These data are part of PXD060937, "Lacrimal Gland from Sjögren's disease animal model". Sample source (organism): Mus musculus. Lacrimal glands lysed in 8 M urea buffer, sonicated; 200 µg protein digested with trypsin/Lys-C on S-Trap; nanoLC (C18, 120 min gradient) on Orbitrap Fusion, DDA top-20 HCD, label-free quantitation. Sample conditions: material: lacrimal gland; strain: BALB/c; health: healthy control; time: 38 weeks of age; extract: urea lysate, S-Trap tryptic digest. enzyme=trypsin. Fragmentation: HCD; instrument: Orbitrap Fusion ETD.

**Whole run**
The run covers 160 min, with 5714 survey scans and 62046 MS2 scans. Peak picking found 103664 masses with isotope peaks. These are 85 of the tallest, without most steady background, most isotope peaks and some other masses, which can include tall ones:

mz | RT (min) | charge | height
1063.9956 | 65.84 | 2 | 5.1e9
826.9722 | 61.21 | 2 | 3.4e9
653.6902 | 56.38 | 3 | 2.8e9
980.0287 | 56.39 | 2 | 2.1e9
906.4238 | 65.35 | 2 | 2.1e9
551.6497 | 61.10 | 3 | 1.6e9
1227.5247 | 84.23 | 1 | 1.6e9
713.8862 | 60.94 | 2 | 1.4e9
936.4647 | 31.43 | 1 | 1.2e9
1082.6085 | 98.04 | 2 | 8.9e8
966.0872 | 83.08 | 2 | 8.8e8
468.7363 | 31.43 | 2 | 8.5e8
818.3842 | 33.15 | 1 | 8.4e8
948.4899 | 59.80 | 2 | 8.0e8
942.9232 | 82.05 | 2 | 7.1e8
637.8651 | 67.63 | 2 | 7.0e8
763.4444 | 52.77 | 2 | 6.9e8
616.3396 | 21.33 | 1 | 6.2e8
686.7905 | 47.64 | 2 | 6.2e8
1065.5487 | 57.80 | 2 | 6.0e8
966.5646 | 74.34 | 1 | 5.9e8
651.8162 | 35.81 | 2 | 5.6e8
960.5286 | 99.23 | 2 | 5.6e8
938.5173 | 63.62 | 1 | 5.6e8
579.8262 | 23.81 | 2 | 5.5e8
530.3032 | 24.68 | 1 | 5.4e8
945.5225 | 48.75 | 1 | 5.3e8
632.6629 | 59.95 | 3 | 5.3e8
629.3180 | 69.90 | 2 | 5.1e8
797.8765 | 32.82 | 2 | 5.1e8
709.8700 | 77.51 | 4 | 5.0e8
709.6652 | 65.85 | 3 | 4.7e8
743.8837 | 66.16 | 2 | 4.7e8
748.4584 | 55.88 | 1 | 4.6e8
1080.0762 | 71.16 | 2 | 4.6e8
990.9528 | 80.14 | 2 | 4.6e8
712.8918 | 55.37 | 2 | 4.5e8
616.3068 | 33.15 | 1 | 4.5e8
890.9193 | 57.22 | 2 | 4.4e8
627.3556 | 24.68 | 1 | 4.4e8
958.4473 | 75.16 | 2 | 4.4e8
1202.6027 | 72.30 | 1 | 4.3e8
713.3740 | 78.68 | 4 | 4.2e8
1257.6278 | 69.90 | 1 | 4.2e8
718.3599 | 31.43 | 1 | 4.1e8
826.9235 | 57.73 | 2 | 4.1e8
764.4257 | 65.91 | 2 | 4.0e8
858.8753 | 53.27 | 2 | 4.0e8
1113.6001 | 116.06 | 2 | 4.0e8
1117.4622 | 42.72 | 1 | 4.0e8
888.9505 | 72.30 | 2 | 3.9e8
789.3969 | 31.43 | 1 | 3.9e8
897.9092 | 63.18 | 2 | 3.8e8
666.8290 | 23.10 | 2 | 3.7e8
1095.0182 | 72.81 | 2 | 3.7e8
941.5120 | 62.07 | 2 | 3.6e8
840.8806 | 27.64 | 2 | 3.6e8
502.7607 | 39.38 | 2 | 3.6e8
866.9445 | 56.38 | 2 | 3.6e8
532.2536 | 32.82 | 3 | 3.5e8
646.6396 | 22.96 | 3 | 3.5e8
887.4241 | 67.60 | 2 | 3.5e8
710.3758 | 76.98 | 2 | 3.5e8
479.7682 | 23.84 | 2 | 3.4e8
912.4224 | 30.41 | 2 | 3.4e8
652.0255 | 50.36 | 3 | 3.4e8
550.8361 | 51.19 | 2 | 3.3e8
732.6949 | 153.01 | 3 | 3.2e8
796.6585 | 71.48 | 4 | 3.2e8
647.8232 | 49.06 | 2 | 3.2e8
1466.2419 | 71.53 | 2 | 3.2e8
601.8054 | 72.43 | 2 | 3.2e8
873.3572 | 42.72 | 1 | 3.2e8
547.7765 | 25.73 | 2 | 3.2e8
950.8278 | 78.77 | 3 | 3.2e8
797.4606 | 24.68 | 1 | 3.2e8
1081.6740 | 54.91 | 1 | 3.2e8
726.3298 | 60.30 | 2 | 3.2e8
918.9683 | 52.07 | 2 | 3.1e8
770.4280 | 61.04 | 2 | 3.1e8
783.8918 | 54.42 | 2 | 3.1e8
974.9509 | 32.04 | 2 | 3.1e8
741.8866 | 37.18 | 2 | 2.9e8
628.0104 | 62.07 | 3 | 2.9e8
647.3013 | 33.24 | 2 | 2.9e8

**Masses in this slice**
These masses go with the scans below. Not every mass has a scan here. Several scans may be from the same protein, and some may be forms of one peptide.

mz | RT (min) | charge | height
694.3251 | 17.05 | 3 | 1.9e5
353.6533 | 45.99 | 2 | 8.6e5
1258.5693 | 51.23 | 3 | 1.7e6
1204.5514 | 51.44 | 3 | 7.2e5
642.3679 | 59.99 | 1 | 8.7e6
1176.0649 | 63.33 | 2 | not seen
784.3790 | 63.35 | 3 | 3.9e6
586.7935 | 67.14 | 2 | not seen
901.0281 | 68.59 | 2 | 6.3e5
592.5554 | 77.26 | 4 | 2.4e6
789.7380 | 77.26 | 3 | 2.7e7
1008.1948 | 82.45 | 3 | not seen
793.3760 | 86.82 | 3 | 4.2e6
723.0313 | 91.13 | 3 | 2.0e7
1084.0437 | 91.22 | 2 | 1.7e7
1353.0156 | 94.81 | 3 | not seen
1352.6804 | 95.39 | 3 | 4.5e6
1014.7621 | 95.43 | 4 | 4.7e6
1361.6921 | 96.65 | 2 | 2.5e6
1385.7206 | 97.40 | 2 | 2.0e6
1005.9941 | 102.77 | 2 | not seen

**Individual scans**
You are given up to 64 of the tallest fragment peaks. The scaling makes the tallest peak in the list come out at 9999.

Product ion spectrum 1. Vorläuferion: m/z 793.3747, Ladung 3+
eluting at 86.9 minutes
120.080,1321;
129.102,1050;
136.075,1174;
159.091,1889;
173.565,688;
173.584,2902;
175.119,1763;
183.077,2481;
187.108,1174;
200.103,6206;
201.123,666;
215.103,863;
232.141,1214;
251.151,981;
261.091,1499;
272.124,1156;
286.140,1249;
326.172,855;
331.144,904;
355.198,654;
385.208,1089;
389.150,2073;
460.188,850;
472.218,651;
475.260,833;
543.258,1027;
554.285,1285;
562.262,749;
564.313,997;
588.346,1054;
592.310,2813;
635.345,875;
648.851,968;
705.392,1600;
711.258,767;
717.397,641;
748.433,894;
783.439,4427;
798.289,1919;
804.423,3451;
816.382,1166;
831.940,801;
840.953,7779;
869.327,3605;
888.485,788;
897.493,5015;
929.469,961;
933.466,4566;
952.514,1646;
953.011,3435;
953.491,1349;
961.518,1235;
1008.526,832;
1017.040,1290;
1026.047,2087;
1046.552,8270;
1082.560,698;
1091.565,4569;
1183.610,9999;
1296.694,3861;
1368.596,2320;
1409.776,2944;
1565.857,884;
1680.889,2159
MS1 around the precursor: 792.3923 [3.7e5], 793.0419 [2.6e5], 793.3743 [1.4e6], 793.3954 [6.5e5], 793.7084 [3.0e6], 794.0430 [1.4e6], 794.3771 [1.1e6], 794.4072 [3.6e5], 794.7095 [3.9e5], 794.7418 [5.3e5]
Sequence: DVAWAPSIGLPTSTIASC(+45.99)SQDGR
Reliability: highly likely
From: Protein SEC13 homolog (Sec13, Q9D1M0)
Interpreted peaks:
| m/z | ion |
|---|---|
| 159.091 | Imm-W |
| 175.119 | y1 |
| 187.108 | a2 |
| 215.103 | b2 |
| 232.141 | y2 |
| 286.140 | b3 |
| 472.218 | b4 |
| 543.258 | b5 |
| 562.262 | y5 |
| 711.258 | y6 |
| 798.289 | y7 |
| 869.327 | y8 |
| 1368.596 | y13 |

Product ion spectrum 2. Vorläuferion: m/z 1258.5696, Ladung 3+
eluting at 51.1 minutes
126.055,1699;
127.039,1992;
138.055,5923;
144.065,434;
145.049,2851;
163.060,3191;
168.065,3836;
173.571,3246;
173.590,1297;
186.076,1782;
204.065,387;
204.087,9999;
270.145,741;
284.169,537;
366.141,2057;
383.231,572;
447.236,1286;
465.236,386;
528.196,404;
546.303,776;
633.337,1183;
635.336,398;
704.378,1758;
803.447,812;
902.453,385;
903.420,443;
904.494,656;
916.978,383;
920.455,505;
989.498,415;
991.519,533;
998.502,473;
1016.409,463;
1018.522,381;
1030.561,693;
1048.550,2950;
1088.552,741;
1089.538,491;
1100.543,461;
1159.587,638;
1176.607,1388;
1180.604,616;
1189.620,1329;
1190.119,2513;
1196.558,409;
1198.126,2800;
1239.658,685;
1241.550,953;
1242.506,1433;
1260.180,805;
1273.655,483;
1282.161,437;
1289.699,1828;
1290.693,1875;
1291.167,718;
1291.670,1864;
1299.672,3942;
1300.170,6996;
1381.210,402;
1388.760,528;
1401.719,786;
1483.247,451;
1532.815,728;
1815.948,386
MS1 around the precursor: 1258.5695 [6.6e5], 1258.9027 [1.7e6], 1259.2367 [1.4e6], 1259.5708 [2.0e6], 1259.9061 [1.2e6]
Sequence: VSTLYANN(+1378.48)GSVLQGSTVASVYHK
Reliability: highly likely
From: Serum paraoxonase/lactonase 3 (Pon3, Q62087)
Interpreted peaks:
| m/z | ion |
|---|---|
| 138.055 | ox HexNAc fragment |
| 144.065 | ox HexNAc fragment |
| 168.065 | ox HexNAc-2H2O |
| 186.076 | ox HexNAc-H2O |
| 204.087 | ox HexNAc |
| 270.145 | b3-H2O |
| 284.169 | y2 |
| 366.141 | ox HexHexNAc |
| 383.231 | b4-H2O |
| 447.236 | y3 |
| 465.236 | int STLY |
| 528.196 | ox Hex2HexNAc |
| 546.303 | y4 |
| 633.337 | y5 |
| 635.336 | b6 |
| 704.378 | y6 |
| 803.447 | y7 |
| 902.453 | b9-H2O |
| 903.420 | b9-NH3 |
| 904.494 | y8 |
| 920.455 | b9 |
| 989.498 | y19-NH3(2+) |
| 991.519 | y9 |
| 1048.550 | y10 |
| 1088.552 | b11-H2O |
| 1089.538 | b11-NH3 |
| 1159.587 | y11-NH3 |
| 1176.607 | y11 |
| 1198.126 | Y0(2+) |
| 1289.699 | y12 |
| 1290.693 | y12 isotope |
| 1299.672 | Y1(2+) |
| 1300.170 | Y1(2+) isotope |
| 1388.760 | y13 |
| 1532.815 | y15 |

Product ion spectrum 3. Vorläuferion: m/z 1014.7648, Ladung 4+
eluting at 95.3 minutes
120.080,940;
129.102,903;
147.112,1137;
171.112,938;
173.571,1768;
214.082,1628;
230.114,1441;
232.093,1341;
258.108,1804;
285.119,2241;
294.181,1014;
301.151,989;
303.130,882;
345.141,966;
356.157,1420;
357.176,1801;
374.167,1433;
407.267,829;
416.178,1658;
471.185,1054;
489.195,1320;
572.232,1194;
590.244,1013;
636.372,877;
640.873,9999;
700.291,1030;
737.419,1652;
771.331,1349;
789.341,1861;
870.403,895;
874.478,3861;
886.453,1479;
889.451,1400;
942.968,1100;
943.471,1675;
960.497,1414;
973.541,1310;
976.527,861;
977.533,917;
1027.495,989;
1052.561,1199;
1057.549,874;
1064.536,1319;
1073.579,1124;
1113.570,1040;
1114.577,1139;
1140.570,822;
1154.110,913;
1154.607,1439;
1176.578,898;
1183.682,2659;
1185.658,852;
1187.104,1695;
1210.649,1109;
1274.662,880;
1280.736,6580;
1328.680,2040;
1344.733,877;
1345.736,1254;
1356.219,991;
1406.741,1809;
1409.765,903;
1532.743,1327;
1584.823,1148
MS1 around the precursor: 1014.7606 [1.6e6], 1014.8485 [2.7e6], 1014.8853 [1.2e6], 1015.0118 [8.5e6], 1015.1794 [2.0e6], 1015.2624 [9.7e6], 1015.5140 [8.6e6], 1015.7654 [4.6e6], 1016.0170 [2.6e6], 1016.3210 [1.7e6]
Sequence: SGSAADTQAVADAVTYQLGFHSIELNEPPLVHTAASLFK
Reliability: almost certain
From: Proteasome subunit beta type-6 (Psmb6, Q60692)
Interpreted peaks:
| m/z | ion |
|---|---|
| 120.080 | Imm-F |
| 129.102 | y1-H2O |
| 147.112 | y1 |
| 171.112 | int AV |
| 214.082 | b3-H2O |
| 230.114 | int TQ |
| 232.093 | b3 |
| 258.108 | int AAD |
| 285.119 | b4-H2O |
| 294.181 | y2 |
| 301.151 | int TQA |
| 303.130 | b4 |
| 345.141 | int DTQ |
| 356.157 | b5-H2O |
| 357.176 | int ELN |
| 374.167 | b5 |
| 407.267 | y3 |
| 416.178 | int ADTQ |
| 471.185 | b6-H2O |
| 489.195 | b6 |
| 572.232 | b7-H2O |
| 590.244 | b7 |
| 636.372 | y6 |
| 640.873 | y12(2+) |
| 700.291 | b8-H2O |
| 737.419 | y7 |
| 771.331 | b9-H2O |
| 789.341 | b9 |
| 870.403 | b10-H2O |
| 874.478 | y8 |
| 973.541 | y9 |
| 1154.110 | y21(2+) |
| 1154.607 | y21(2+) isotope |
| 1183.682 | y11 |
| 1210.649 | y22(2+) |
| 1280.736 | y12 |
| 1356.219 | y24(2+) |
| 1406.741 | y25(2+) |
| 1409.765 | y13 |
| 1584.823 | y29(2+) |

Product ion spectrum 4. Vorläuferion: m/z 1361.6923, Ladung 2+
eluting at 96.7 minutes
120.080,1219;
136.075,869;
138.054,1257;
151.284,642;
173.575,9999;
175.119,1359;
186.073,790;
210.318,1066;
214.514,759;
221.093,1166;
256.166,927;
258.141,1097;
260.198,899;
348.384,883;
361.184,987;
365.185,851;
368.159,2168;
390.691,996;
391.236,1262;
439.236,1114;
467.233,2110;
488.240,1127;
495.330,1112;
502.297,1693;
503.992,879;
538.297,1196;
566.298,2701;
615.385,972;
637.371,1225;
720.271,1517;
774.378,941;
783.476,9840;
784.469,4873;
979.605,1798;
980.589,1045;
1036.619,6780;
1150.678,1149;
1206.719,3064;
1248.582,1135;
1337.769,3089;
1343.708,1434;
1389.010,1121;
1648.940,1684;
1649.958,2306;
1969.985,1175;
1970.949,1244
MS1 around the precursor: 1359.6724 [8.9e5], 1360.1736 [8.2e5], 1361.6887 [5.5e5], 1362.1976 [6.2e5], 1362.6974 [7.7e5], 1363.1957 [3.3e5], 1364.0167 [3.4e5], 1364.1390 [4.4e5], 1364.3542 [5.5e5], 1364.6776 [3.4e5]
Sequence: VVGYFVSGC(+45.99)DPTIMGIGPVPAINGALK with an M+1 precursor
Reliability: highly likely
From: 3-ketoacyl-CoA thiolase, mitochondrial (Acaa2, Q8BWT1)
Interpreted peaks:
| m/z | ion |
|---|---|
| 120.080 | Imm-F |
| 136.075 | Imm-Y |
| 221.093 | int GY |
| 256.166 | b3 |
| 260.198 | y2 |
| 368.159 | int GYF |
| 467.233 | int VGYF |
| 502.297 | y5 |
| 566.298 | b5 |
| 615.385 | y6 |
| 783.476 | y8 |
| 979.605 | y10 |
| 1036.619 | y11 |
| 1206.719 | y13 |
| 1337.769 | y14 |
| 1648.940 | y17 |
| 1969.985 | y20 |

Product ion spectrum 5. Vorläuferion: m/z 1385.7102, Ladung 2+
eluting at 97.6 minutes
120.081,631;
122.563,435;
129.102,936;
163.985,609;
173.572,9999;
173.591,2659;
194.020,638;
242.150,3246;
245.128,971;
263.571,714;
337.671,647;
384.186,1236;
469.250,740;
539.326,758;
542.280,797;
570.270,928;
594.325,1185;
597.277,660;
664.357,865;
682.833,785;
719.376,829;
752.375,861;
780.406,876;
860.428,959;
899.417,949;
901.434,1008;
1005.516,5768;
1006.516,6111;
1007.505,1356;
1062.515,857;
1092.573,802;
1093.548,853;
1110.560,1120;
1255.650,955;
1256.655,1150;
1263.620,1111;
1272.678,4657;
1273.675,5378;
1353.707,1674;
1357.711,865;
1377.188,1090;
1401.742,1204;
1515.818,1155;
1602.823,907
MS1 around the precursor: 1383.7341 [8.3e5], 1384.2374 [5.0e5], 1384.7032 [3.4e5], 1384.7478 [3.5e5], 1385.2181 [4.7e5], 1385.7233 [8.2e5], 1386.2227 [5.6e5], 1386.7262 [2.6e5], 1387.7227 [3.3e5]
Sequence: LQFPLPSAQ(+0.98)WSLEPGIPQWANYVK
Reliability: about even
From: Galactokinase (Galk1, Q9R0N0), if the peptide is right
Interpreted peaks:
| m/z | ion |
|---|---|
| 120.081 | Imm-F |
| 129.102 | y1-H2O |
| 242.150 | b2 |
| 469.250 | b4-NH3 |
| 594.325 | y5 |
| 597.277 | int PQWAN |
| 780.406 | y6 |
| 1005.516 | y8 |
| 1006.516 | y8 isotope |
| 1255.650 | y11-NH3 |
| 1256.655 | b11 |
| 1272.678 | y11 |
| 1273.675 | y11 isotope |
| 1377.188 | prec-NH3(2+) |
| 1401.742 | y12 |

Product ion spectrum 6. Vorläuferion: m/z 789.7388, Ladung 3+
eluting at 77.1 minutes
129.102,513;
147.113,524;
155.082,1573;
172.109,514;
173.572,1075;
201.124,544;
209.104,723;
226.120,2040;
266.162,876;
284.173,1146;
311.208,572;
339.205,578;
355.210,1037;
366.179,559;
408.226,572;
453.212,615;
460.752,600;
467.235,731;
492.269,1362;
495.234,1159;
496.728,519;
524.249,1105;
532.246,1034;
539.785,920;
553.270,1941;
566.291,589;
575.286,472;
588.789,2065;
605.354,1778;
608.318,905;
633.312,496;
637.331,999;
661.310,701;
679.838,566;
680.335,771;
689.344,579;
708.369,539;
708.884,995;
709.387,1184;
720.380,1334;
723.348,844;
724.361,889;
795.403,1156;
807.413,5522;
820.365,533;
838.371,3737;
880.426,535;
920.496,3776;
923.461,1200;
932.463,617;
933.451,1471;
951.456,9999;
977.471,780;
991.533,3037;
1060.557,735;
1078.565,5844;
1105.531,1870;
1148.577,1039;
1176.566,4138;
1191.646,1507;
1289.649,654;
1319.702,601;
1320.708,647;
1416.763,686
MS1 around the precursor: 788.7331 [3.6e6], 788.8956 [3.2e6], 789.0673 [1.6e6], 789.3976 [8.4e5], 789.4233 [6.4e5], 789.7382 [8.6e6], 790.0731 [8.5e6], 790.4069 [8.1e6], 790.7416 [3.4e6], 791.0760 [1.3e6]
Sequence: AVEHLDDLPGALSELSDLHAHK
Reliability: highly likely
From: Hemoglobin subunit alpha (HBA, P01966, Bos taurus) (or a close relative), a common contaminant
Interpreted peaks:
| m/z | ion |
|---|---|
| 129.102 | y1-H2O |
| 147.113 | y1 |
| 226.120 | int PGA |
| 266.162 | y2-H2O |
| 284.173 | y2 |
| 339.205 | int LPGA |
| 355.210 | y3 |
| 366.179 | int VEH |
| 453.212 | int SDLH |
| 460.752 | y8(2+) |
| 492.269 | y4 |
| 605.354 | y5 |
| 720.380 | y6 |
| 724.361 | b14(2+) |
| 807.413 | y7 |
| 920.496 | y8 |
| 1148.577 | y21(2+) |

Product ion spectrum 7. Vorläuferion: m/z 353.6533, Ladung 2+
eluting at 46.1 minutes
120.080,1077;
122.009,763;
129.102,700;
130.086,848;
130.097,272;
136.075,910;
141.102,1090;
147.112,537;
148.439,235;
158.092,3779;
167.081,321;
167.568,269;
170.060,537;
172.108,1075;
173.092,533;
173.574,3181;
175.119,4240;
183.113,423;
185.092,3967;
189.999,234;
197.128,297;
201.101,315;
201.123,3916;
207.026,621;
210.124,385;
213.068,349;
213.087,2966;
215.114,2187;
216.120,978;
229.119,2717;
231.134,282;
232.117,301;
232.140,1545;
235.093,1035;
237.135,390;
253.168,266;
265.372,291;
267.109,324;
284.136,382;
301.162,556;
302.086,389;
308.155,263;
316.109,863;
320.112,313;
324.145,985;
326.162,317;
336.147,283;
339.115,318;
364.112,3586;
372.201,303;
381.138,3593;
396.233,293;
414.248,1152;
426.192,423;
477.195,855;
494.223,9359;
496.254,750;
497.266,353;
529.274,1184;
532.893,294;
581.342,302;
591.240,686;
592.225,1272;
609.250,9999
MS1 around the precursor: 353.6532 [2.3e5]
Sequence: none found

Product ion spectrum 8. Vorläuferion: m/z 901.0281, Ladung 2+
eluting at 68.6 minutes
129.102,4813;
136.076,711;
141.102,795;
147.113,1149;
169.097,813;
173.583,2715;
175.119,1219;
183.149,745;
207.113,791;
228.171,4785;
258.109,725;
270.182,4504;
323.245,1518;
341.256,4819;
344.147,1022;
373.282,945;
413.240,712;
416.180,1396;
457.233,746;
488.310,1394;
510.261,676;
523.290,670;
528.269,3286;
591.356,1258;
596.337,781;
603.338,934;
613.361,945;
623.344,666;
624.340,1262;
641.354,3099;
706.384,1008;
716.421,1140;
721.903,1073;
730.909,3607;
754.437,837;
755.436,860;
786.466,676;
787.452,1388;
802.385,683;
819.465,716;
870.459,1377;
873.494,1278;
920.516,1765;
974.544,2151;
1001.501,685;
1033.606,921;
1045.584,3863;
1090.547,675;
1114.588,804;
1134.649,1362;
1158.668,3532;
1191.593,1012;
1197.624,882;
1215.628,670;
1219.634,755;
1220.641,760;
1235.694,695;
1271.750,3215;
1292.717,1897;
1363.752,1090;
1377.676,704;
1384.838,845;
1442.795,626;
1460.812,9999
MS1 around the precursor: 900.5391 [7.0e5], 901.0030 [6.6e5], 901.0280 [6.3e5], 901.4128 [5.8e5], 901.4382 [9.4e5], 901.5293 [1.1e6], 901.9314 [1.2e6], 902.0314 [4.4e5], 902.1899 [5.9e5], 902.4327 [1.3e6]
Sequence: VKIPAGTTLTLDMLTVK
Reliability: almost certain
From: N-acetylneuraminate-9-phosphate synthase (Nans, Q99J77)
Interpreted peaks:
| m/z | ion |
|---|---|
| 129.102 | y1-H2O |
| 147.113 | y1 |
| 228.171 | b2 |
| 323.245 | b3-H2O |
| 341.256 | b3 |
| 591.356 | y5 |
| 706.384 | y6 |
| 721.903 | y14-H2O(2+) |
| 730.909 | y14(2+) |
| 787.452 | y15(2+) |
| 819.465 | y7 |
| 920.516 | y8 |
| 1033.606 | y9 |
| 1134.649 | y10 |
| 1235.694 | y11 |
| 1292.717 | y12 |
| 1363.752 | y13 |
| 1442.795 | y14-H2O |
| 1460.812 | y14 |

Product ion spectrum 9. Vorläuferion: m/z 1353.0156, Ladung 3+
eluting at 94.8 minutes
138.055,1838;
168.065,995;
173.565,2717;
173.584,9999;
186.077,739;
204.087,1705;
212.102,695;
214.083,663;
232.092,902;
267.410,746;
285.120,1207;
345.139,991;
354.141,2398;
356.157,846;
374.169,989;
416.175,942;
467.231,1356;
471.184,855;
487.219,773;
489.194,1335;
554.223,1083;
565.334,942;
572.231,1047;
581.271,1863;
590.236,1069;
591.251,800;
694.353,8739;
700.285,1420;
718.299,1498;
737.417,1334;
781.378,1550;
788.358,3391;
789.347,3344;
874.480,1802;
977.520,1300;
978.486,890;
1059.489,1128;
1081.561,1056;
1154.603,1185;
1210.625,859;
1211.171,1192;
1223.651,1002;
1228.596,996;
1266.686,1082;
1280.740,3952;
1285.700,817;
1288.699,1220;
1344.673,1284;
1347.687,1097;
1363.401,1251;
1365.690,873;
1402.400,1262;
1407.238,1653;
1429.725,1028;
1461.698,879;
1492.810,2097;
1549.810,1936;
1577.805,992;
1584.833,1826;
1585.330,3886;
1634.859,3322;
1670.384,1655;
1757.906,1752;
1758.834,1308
Against scan 3, this peptide measures about 0.99 Da heavier. Recurring here: scan 3's b3, b5, b6, b7, b9, y7, y8 and y12. Shifted by that mass, divided by the ion's charge: scan 3's y21(2+) to 1154.603, y25(2+) to 1407.238, y29(2+) to 1585.330.
Sequence: SGSAADTQAVADAVTYQLGFHSIELN(+0.98)EPPLVHTAASLFK
Reliability: more likely than not
From: Proteasome subunit beta type-6 (Psmb6, Q60692), if the peptide is right
Interpreted peaks:
| m/z | ion |
|---|---|
| 214.083 | b3-H2O |
| 232.092 | b3 |
| 285.120 | b4-H2O |
| 345.139 | int DTQ |
| 356.157 | b5-H2O |
| 374.169 | b5 |
| 416.175 | int ADTQ |
| 471.184 | b6-H2O |
| 489.194 | b6 |
| 565.334 | y5 |
| 572.231 | b7-H2O |
| 590.236 | b7 |
| 700.285 | b8-H2O |
| 718.299 | b8 |
| 737.417 | y7 |
| 789.347 | b9 |
| 874.480 | y8 |
| 1154.603 | y21(2+) |
| 1266.686 | y23-NH3(2+) |
| 1280.740 | y12 |
| 1347.687 | y24-H2O(2+) |
| 1407.238 | y25(2+) |
| 1549.810 | y28(2+) |
| 1585.330 | y29(2+) |
| 1634.859 | y30(2+) |
| 1670.384 | y31(2+) |

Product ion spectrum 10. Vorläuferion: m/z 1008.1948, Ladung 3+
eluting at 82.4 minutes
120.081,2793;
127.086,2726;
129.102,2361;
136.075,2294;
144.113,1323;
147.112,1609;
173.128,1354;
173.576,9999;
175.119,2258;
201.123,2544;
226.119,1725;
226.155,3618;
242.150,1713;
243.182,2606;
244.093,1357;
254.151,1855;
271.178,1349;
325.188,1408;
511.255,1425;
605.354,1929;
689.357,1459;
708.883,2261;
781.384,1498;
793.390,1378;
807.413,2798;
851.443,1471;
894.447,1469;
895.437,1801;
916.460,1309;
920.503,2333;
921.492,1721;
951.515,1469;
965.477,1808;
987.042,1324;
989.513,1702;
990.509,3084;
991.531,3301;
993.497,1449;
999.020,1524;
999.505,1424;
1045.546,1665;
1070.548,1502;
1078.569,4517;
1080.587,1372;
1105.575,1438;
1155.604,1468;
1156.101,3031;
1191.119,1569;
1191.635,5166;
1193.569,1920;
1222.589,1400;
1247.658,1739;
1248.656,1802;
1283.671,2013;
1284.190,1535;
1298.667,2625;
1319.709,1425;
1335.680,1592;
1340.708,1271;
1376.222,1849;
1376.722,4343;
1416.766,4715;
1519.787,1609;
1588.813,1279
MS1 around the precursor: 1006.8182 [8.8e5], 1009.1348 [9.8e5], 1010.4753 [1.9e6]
Sequence: NGSGATLPGAGANVQTLRM(+15.99)RLIDALESHR with an M+1 precursor
Reliability: about even
Could also be: VPGADAEVEAVTALASLSVGILAEDRPSER (less likely); VAAALTKAVEHLDDLPGALSELSDLHAHK with an M+1 precursor (less likely)
Interpreted peaks for the first candidate:
| m/z | ion |
|---|---|
| 175.119 | y1 |
| 1155.604 | b23(2+) |
| 1156.101 | b23(2+) isotope |
| 1191.119 | b24(2+) |
| 1247.658 | b25(2+) |
| 1416.766 | y27-H2O(2+) |

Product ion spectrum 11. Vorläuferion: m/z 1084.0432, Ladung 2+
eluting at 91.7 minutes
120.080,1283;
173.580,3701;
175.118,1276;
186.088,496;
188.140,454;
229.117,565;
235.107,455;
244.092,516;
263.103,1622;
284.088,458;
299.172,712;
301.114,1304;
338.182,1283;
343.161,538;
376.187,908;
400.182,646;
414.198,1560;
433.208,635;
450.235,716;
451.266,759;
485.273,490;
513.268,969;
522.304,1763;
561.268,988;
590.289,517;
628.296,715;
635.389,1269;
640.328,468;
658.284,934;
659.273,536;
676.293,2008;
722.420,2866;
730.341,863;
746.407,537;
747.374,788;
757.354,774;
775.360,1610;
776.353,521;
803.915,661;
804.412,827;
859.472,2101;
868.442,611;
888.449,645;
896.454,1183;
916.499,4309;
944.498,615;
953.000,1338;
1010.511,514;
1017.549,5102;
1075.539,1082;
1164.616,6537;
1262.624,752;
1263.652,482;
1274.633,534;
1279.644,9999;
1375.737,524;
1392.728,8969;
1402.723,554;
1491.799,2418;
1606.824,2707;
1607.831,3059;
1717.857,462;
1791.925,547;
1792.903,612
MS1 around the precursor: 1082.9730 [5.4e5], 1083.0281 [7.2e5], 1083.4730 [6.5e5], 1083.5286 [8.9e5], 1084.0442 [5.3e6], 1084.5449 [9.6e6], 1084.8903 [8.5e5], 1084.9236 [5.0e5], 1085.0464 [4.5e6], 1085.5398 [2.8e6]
Sequence: FDLGQDVIDFTGHSLALYR
Reliability: almost certain
From: Rab GDP dissociation inhibitor beta (Gdi2, Q61598)
Interpreted peaks:
| m/z | ion |
|---|---|
| 120.080 | Imm-F |
| 175.118 | y1 |
| 186.088 | int GQ |
| 229.117 | int DL |
| 235.107 | a2 |
| 244.092 | int QD |
| 263.103 | b2 |
| 299.172 | int LGQ |
| 301.114 | int GQD |
| 338.182 | y2 |
| 343.161 | int QDV |
| 376.187 | b3 |
| 400.182 | int GQDV |
| 414.198 | int DLGQ |
| 433.208 | b4 |
| 451.266 | y3 |
| 522.304 | y4 |
| 561.268 | b5 |
| 635.389 | y5 |
| 640.328 | y11(2+) |
| 658.284 | b6-H2O |
| 659.273 | b6-NH3 |
| 676.293 | b6 |
| 722.420 | y6 |
| 746.407 | y13(2+) |
| 757.354 | b7-H2O |
| 775.360 | b7 |
| 803.915 | y14(2+) |
| 804.412 | y14(2+) isotope |
| 859.472 | y7 |
| 888.449 | b8 |
| 896.454 | y16(2+) |
| 916.499 | y8 |
| 953.000 | y17(2+) |
| 1010.511 | y18(2+) |
| 1017.549 | y9 |
| 1075.539 | prec-NH3(2+) |
| 1164.616 | y10 |
| 1262.624 | y11-NH3 |
| 1279.644 | y11 |
| 1392.728 | y12 |
| 1491.799 | y13 |
| 1606.824 | y14 |
| 1607.831 | y14 isotope |
| 1717.857 | y15-NH3 |

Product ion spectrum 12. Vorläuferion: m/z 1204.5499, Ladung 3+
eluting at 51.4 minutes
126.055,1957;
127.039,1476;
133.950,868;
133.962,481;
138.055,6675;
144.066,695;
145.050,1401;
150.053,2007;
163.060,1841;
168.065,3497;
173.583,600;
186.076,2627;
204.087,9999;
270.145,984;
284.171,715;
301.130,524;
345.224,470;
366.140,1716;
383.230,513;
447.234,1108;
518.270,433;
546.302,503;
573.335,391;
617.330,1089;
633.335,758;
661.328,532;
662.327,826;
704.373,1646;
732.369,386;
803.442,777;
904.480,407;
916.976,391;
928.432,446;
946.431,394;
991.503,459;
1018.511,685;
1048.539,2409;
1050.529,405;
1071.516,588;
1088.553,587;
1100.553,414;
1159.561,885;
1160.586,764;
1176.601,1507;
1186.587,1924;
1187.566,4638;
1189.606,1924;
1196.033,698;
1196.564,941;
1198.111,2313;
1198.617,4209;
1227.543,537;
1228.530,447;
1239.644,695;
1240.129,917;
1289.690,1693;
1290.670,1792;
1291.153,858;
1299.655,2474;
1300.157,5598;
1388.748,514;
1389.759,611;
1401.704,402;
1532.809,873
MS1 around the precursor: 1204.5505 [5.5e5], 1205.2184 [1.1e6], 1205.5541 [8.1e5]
Sequence: VSTLYANN(+1216.42)GSVLQGSTVASVYHK
Reliability: highly likely
From: Serum paraoxonase/lactonase 3 (Pon3, Q62087)
Interpreted peaks:
| m/z | ion |
|---|---|
| 138.055 | ox HexNAc fragment |
| 144.066 | ox HexNAc fragment |
| 168.065 | ox HexNAc-2H2O |
| 186.076 | ox HexNAc-H2O |
| 204.087 | ox HexNAc |
| 270.145 | b3-H2O |
| 284.171 | y2 |
| 301.130 | int YH |
| 366.140 | ox HexHexNAc |
| 383.230 | b4-H2O |
| 447.234 | y3 |
| 546.302 | y4 |
| 617.330 | b6-H2O |
| 633.335 | y5 |
| 704.373 | y6 |
| 803.442 | y7 |
| 904.480 | y8 |
| 1048.539 | y10 |
| 1159.561 | y11-NH3 |
| 1176.601 | y11 |
| 1198.111 | Y0(2+) |
| 1198.617 | Y0(2+) isotope |
| 1289.690 | y12 |
| 1299.655 | Y1(2+) |
| 1300.157 | Y1(2+) isotope |
| 1388.748 | y13 |
| 1389.759 | y13 isotope |
| 1532.809 | y15 |

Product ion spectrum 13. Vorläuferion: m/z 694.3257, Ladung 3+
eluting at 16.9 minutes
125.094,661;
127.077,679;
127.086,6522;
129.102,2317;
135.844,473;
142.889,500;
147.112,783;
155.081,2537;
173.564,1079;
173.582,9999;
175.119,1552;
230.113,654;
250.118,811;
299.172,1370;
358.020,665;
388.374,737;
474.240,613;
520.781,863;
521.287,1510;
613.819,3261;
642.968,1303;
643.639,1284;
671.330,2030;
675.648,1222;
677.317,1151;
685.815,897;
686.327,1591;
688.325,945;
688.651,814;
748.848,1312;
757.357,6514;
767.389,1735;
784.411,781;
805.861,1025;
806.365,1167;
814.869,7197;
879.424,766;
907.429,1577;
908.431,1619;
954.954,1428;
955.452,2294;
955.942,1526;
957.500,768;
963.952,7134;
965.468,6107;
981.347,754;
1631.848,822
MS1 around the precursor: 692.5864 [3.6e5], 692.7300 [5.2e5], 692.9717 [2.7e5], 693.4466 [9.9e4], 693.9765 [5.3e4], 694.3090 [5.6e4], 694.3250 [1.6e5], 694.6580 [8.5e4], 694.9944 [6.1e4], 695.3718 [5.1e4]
Sequence: unassigned

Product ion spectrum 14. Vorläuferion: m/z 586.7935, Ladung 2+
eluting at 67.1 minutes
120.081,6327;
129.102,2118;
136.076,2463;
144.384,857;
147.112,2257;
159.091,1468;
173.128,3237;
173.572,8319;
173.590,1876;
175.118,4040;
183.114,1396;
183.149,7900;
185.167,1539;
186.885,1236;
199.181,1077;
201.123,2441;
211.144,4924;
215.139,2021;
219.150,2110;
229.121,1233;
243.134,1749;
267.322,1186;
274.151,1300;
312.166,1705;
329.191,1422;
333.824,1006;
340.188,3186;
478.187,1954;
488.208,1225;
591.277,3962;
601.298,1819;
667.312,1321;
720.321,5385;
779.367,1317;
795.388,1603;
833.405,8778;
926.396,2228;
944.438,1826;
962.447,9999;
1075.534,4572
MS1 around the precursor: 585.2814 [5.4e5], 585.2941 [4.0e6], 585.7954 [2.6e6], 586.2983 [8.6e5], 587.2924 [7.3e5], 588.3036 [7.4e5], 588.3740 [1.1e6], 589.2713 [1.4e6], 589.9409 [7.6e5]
Sequence: PLELELC(+45.99)PGR
Reliability: almost certain
From: N-acetylneuraminate-9-phosphate synthase (Nans, Q99J77)
Interpreted peaks:
| m/z | ion |
|---|---|
| 175.118 | y1 |
| 183.149 | a2 |
| 211.144 | b2 |
| 215.139 | int LE-CO |
| 243.134 | int LE |
| 312.166 | y3-NH3 |
| 329.191 | y3 |
| 340.188 | b3 |
| 478.187 | y4 |
| 591.277 | y5 |
| 720.321 | y6 |
| 833.405 | y7 |
| 944.438 | y8-H2O |
| 962.447 | y8 |
| 1075.534 | y9 |

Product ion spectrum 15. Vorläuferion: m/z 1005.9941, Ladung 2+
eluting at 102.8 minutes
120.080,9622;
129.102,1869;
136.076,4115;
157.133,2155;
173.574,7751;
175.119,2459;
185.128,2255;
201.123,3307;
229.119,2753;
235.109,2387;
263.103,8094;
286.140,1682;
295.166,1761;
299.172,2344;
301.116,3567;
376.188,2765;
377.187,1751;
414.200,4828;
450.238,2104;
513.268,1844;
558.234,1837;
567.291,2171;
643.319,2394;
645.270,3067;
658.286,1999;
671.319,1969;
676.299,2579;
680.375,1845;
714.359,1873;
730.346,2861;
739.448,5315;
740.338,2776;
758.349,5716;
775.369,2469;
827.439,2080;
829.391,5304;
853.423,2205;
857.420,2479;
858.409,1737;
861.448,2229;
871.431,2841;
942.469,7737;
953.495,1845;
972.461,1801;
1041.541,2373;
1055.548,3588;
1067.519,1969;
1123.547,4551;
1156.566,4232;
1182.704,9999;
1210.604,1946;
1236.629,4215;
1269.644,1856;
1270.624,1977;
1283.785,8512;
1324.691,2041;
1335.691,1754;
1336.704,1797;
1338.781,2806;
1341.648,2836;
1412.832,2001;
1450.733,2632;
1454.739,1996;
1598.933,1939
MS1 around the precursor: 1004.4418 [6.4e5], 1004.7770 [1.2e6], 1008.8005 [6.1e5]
Compared with scan 11, the neutral mass is about 156.10 Da lighter. Shared peaks include that scan's b2, b3, b6 and b7. Shifted by that mass: that scan's y3 to 295.166 (y2 here), y9 to 861.448 (y8 here), y11 to 1123.547 (y10 here), y12 to 1236.629 (y11 here), y13 to 1335.691 (y12 here).
Sequence: FDLGQDVIDFTGHSLALY
Reliability: highly likely
From: Rab GDP dissociation inhibitor beta (Gdi2, Q61598)
Interpreted peaks:
| m/z | ion |
|---|---|
| 120.080 | Imm-F |
| 136.076 | Imm-Y |
| 235.109 | a2 |
| 263.103 | b2 |
| 286.140 | int DLG |
| 295.166 | y2 |
| 299.172 | int LGQ |
| 301.116 | int GQD |
| 376.188 | b3 |
| 414.200 | int DLGQ |
| 658.286 | b6-H2O |
| 676.299 | b6 |
| 775.369 | b7 |
| 861.448 | y8 |
| 871.431 | b8-NH3 |
| 1123.547 | y10 |
| 1236.629 | y11 |
| 1335.691 | y12 |
| 1336.704 | y12 isotope |
| 1450.733 | y13 |

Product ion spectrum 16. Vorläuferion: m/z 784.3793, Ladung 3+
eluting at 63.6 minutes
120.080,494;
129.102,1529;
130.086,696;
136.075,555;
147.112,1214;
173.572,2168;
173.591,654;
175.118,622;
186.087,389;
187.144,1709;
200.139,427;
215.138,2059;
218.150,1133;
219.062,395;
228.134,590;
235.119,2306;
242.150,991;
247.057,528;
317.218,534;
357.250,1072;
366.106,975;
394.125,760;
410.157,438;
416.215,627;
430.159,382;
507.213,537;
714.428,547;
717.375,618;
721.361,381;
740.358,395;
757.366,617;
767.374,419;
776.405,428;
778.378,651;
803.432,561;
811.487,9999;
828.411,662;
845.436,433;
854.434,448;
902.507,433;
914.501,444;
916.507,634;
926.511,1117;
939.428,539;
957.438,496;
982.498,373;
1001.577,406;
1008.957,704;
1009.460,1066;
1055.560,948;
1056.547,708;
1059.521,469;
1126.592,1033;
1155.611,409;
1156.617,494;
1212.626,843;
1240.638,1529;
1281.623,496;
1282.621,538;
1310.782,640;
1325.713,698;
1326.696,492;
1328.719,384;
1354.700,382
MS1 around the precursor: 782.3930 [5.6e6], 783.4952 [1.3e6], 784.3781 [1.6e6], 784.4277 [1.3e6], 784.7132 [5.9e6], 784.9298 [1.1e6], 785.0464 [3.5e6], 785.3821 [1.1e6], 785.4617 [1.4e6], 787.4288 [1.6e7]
Sequence: HPC(+45.99)FIIAEIGQNHQGDIDVAK
Reliability: almost certain
From: N-acetylneuraminate-9-phosphate synthase (Nans, Q99J77)
Interpreted peaks:
| m/z | ion |
|---|---|
| 120.080 | Imm-F |
| 129.102 | y1-H2O |
| 130.086 | y1-NH3 |
| 147.112 | y1 |
| 200.139 | y2-H2O |
| 218.150 | y2 |
| 235.119 | b2 |
| 317.218 | y3 |
| 366.106 | b3-H2O |
| 394.125 | int PC(+45.99)F |
| 410.157 | int C(+45.99)FI |
| 507.213 | int PC(+45.99)FI |
| 717.375 | y7 |
| 778.378 | prec-H2O(3+) |
| 828.411 | y8-NH3 |
| 845.436 | y8 |
| 854.434 | y16(2+) |
| 939.428 | b8-H2O |
| 957.438 | b8 |
| 982.498 | y9 |
| 1008.957 | b18-H2O(2+) |
| 1009.460 | b18-NH3(2+) |
| 1281.623 | y12 |
| 1282.621 | y12 isotope |

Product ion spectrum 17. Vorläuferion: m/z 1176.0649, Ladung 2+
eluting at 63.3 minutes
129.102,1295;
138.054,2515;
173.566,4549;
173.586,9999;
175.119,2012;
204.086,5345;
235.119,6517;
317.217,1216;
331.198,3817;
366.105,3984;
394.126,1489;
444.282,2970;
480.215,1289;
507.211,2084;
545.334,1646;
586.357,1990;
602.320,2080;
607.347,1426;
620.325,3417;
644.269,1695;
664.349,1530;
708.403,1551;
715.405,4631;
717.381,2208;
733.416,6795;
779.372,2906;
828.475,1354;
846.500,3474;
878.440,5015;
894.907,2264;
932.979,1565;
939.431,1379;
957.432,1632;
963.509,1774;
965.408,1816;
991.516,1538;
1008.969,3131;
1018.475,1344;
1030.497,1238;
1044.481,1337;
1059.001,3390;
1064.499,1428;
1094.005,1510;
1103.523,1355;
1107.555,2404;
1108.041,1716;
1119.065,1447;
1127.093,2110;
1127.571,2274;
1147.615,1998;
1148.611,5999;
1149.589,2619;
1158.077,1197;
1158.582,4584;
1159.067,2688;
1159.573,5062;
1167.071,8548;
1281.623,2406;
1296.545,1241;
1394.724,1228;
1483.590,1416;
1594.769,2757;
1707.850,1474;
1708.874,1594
Same neutral mass as scan 16, at another charge and at about the same time. Recurring here: that scan's b2, b8, y3, y7 and y12.
Sequence: HPC(+45.99)FIIAEIGQNHQGDIDVAK
Reliability: highly likely
From: N-acetylneuraminate-9-phosphate synthase (Nans, Q99J77)
Interpreted peaks:
| m/z | ion |
|---|---|
| 129.102 | y1-H2O |
| 235.119 | b2 |
| 317.217 | y3 |
| 366.105 | b3-H2O |
| 394.126 | int PC(+45.99)F |
| 507.211 | int PC(+45.99)FI |
| 545.334 | y5 |
| 644.269 | b5 |
| 717.381 | y7 |
| 894.907 | b16-H2O(2+) |
| 939.431 | b8-H2O |
| 957.432 | b8 |
| 1008.969 | b18-H2O(2+) |
| 1059.001 | y19(2+) |
| 1094.005 | b20-H2O(2+) |
| 1107.555 | y20(2+) |
| 1167.071 | prec-H2O(2+) |
| 1281.623 | y12 |
| 1394.724 | y13 |
| 1594.769 | y15 |
| 1707.850 | y16 |

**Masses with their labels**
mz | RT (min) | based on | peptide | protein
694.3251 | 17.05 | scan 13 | not assigned | -
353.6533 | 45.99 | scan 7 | not assigned | -
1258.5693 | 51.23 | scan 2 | VSTLYANN(+1378.48)GSVLQGSTVASVYHK | Pon3
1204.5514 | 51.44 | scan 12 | VSTLYANN(+1216.42)GSVLQGSTVASVYHK | Pon3
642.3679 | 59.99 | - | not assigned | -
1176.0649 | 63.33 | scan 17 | HPC(+45.99)FIIAEIGQNHQGDIDVAK | Nans
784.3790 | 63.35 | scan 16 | HPC(+45.99)FIIAEIGQNHQGDIDVAK | Nans
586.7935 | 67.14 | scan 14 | PLELELC(+45.99)PGR | Nans
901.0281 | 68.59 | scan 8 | VKIPAGTTLTLDMLTVK | Nans
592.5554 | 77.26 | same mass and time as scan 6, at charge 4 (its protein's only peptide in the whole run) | AVEHLDDLPGALSELSDLHAHK | HBA of Bos taurus (or a close relative), a contaminant (rests on one peptide)
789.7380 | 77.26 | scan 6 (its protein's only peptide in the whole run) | AVEHLDDLPGALSELSDLHAHK | HBA of Bos taurus (or a close relative), a contaminant (rests on one peptide)
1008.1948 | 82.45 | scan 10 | NGSGATLPGAGANVQTLRM(+15.99)RLIDALESHR with an M+1 precursor (only a guess) | -
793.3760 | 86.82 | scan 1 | DVAWAPSIGLPTSTIASC(+45.99)SQDGR | Sec13
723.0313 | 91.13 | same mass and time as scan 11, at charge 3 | FDLGQDVIDFTGHSLALYR | Gdi2
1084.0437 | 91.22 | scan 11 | FDLGQDVIDFTGHSLALYR | Gdi2
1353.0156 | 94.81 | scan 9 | SGSAADTQAVADAVTYQLGFHSIELN(+0.98)EPPLVHTAASLFK (uncertain) | Psmb6, if the peptide is right
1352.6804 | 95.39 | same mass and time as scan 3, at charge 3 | SGSAADTQAVADAVTYQLGFHSIELNEPPLVHTAASLFK | Psmb6
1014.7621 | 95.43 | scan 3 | SGSAADTQAVADAVTYQLGFHSIELNEPPLVHTAASLFK | Psmb6
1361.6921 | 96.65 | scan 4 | VVGYFVSGC(+45.99)DPTIMGIGPVPAINGALK with an M+1 precursor | Acaa2
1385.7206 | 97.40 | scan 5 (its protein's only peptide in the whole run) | LQFPLPSAQ(+0.98)WSLEPGIPQWANYVK (uncertain) | Galk1, if the peptide is right (rests on one peptide)
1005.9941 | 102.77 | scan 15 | FDLGQDVIDFTGHSLALY | Gdi2

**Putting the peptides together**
- Scans 8, 14, 16 and 17: 3 peptides of N-acetylneuraminate-9-phosphate synthase (Nans, Q99J77). These scans cover residues 2-11, 17-37 and 299-315 of its 359 residues.
- Scans 11 and 15: 2 peptides of Rab GDP dissociation inhibitor beta (Gdi2, Q61598). These scans cover residues 175-193 of its 445 residues.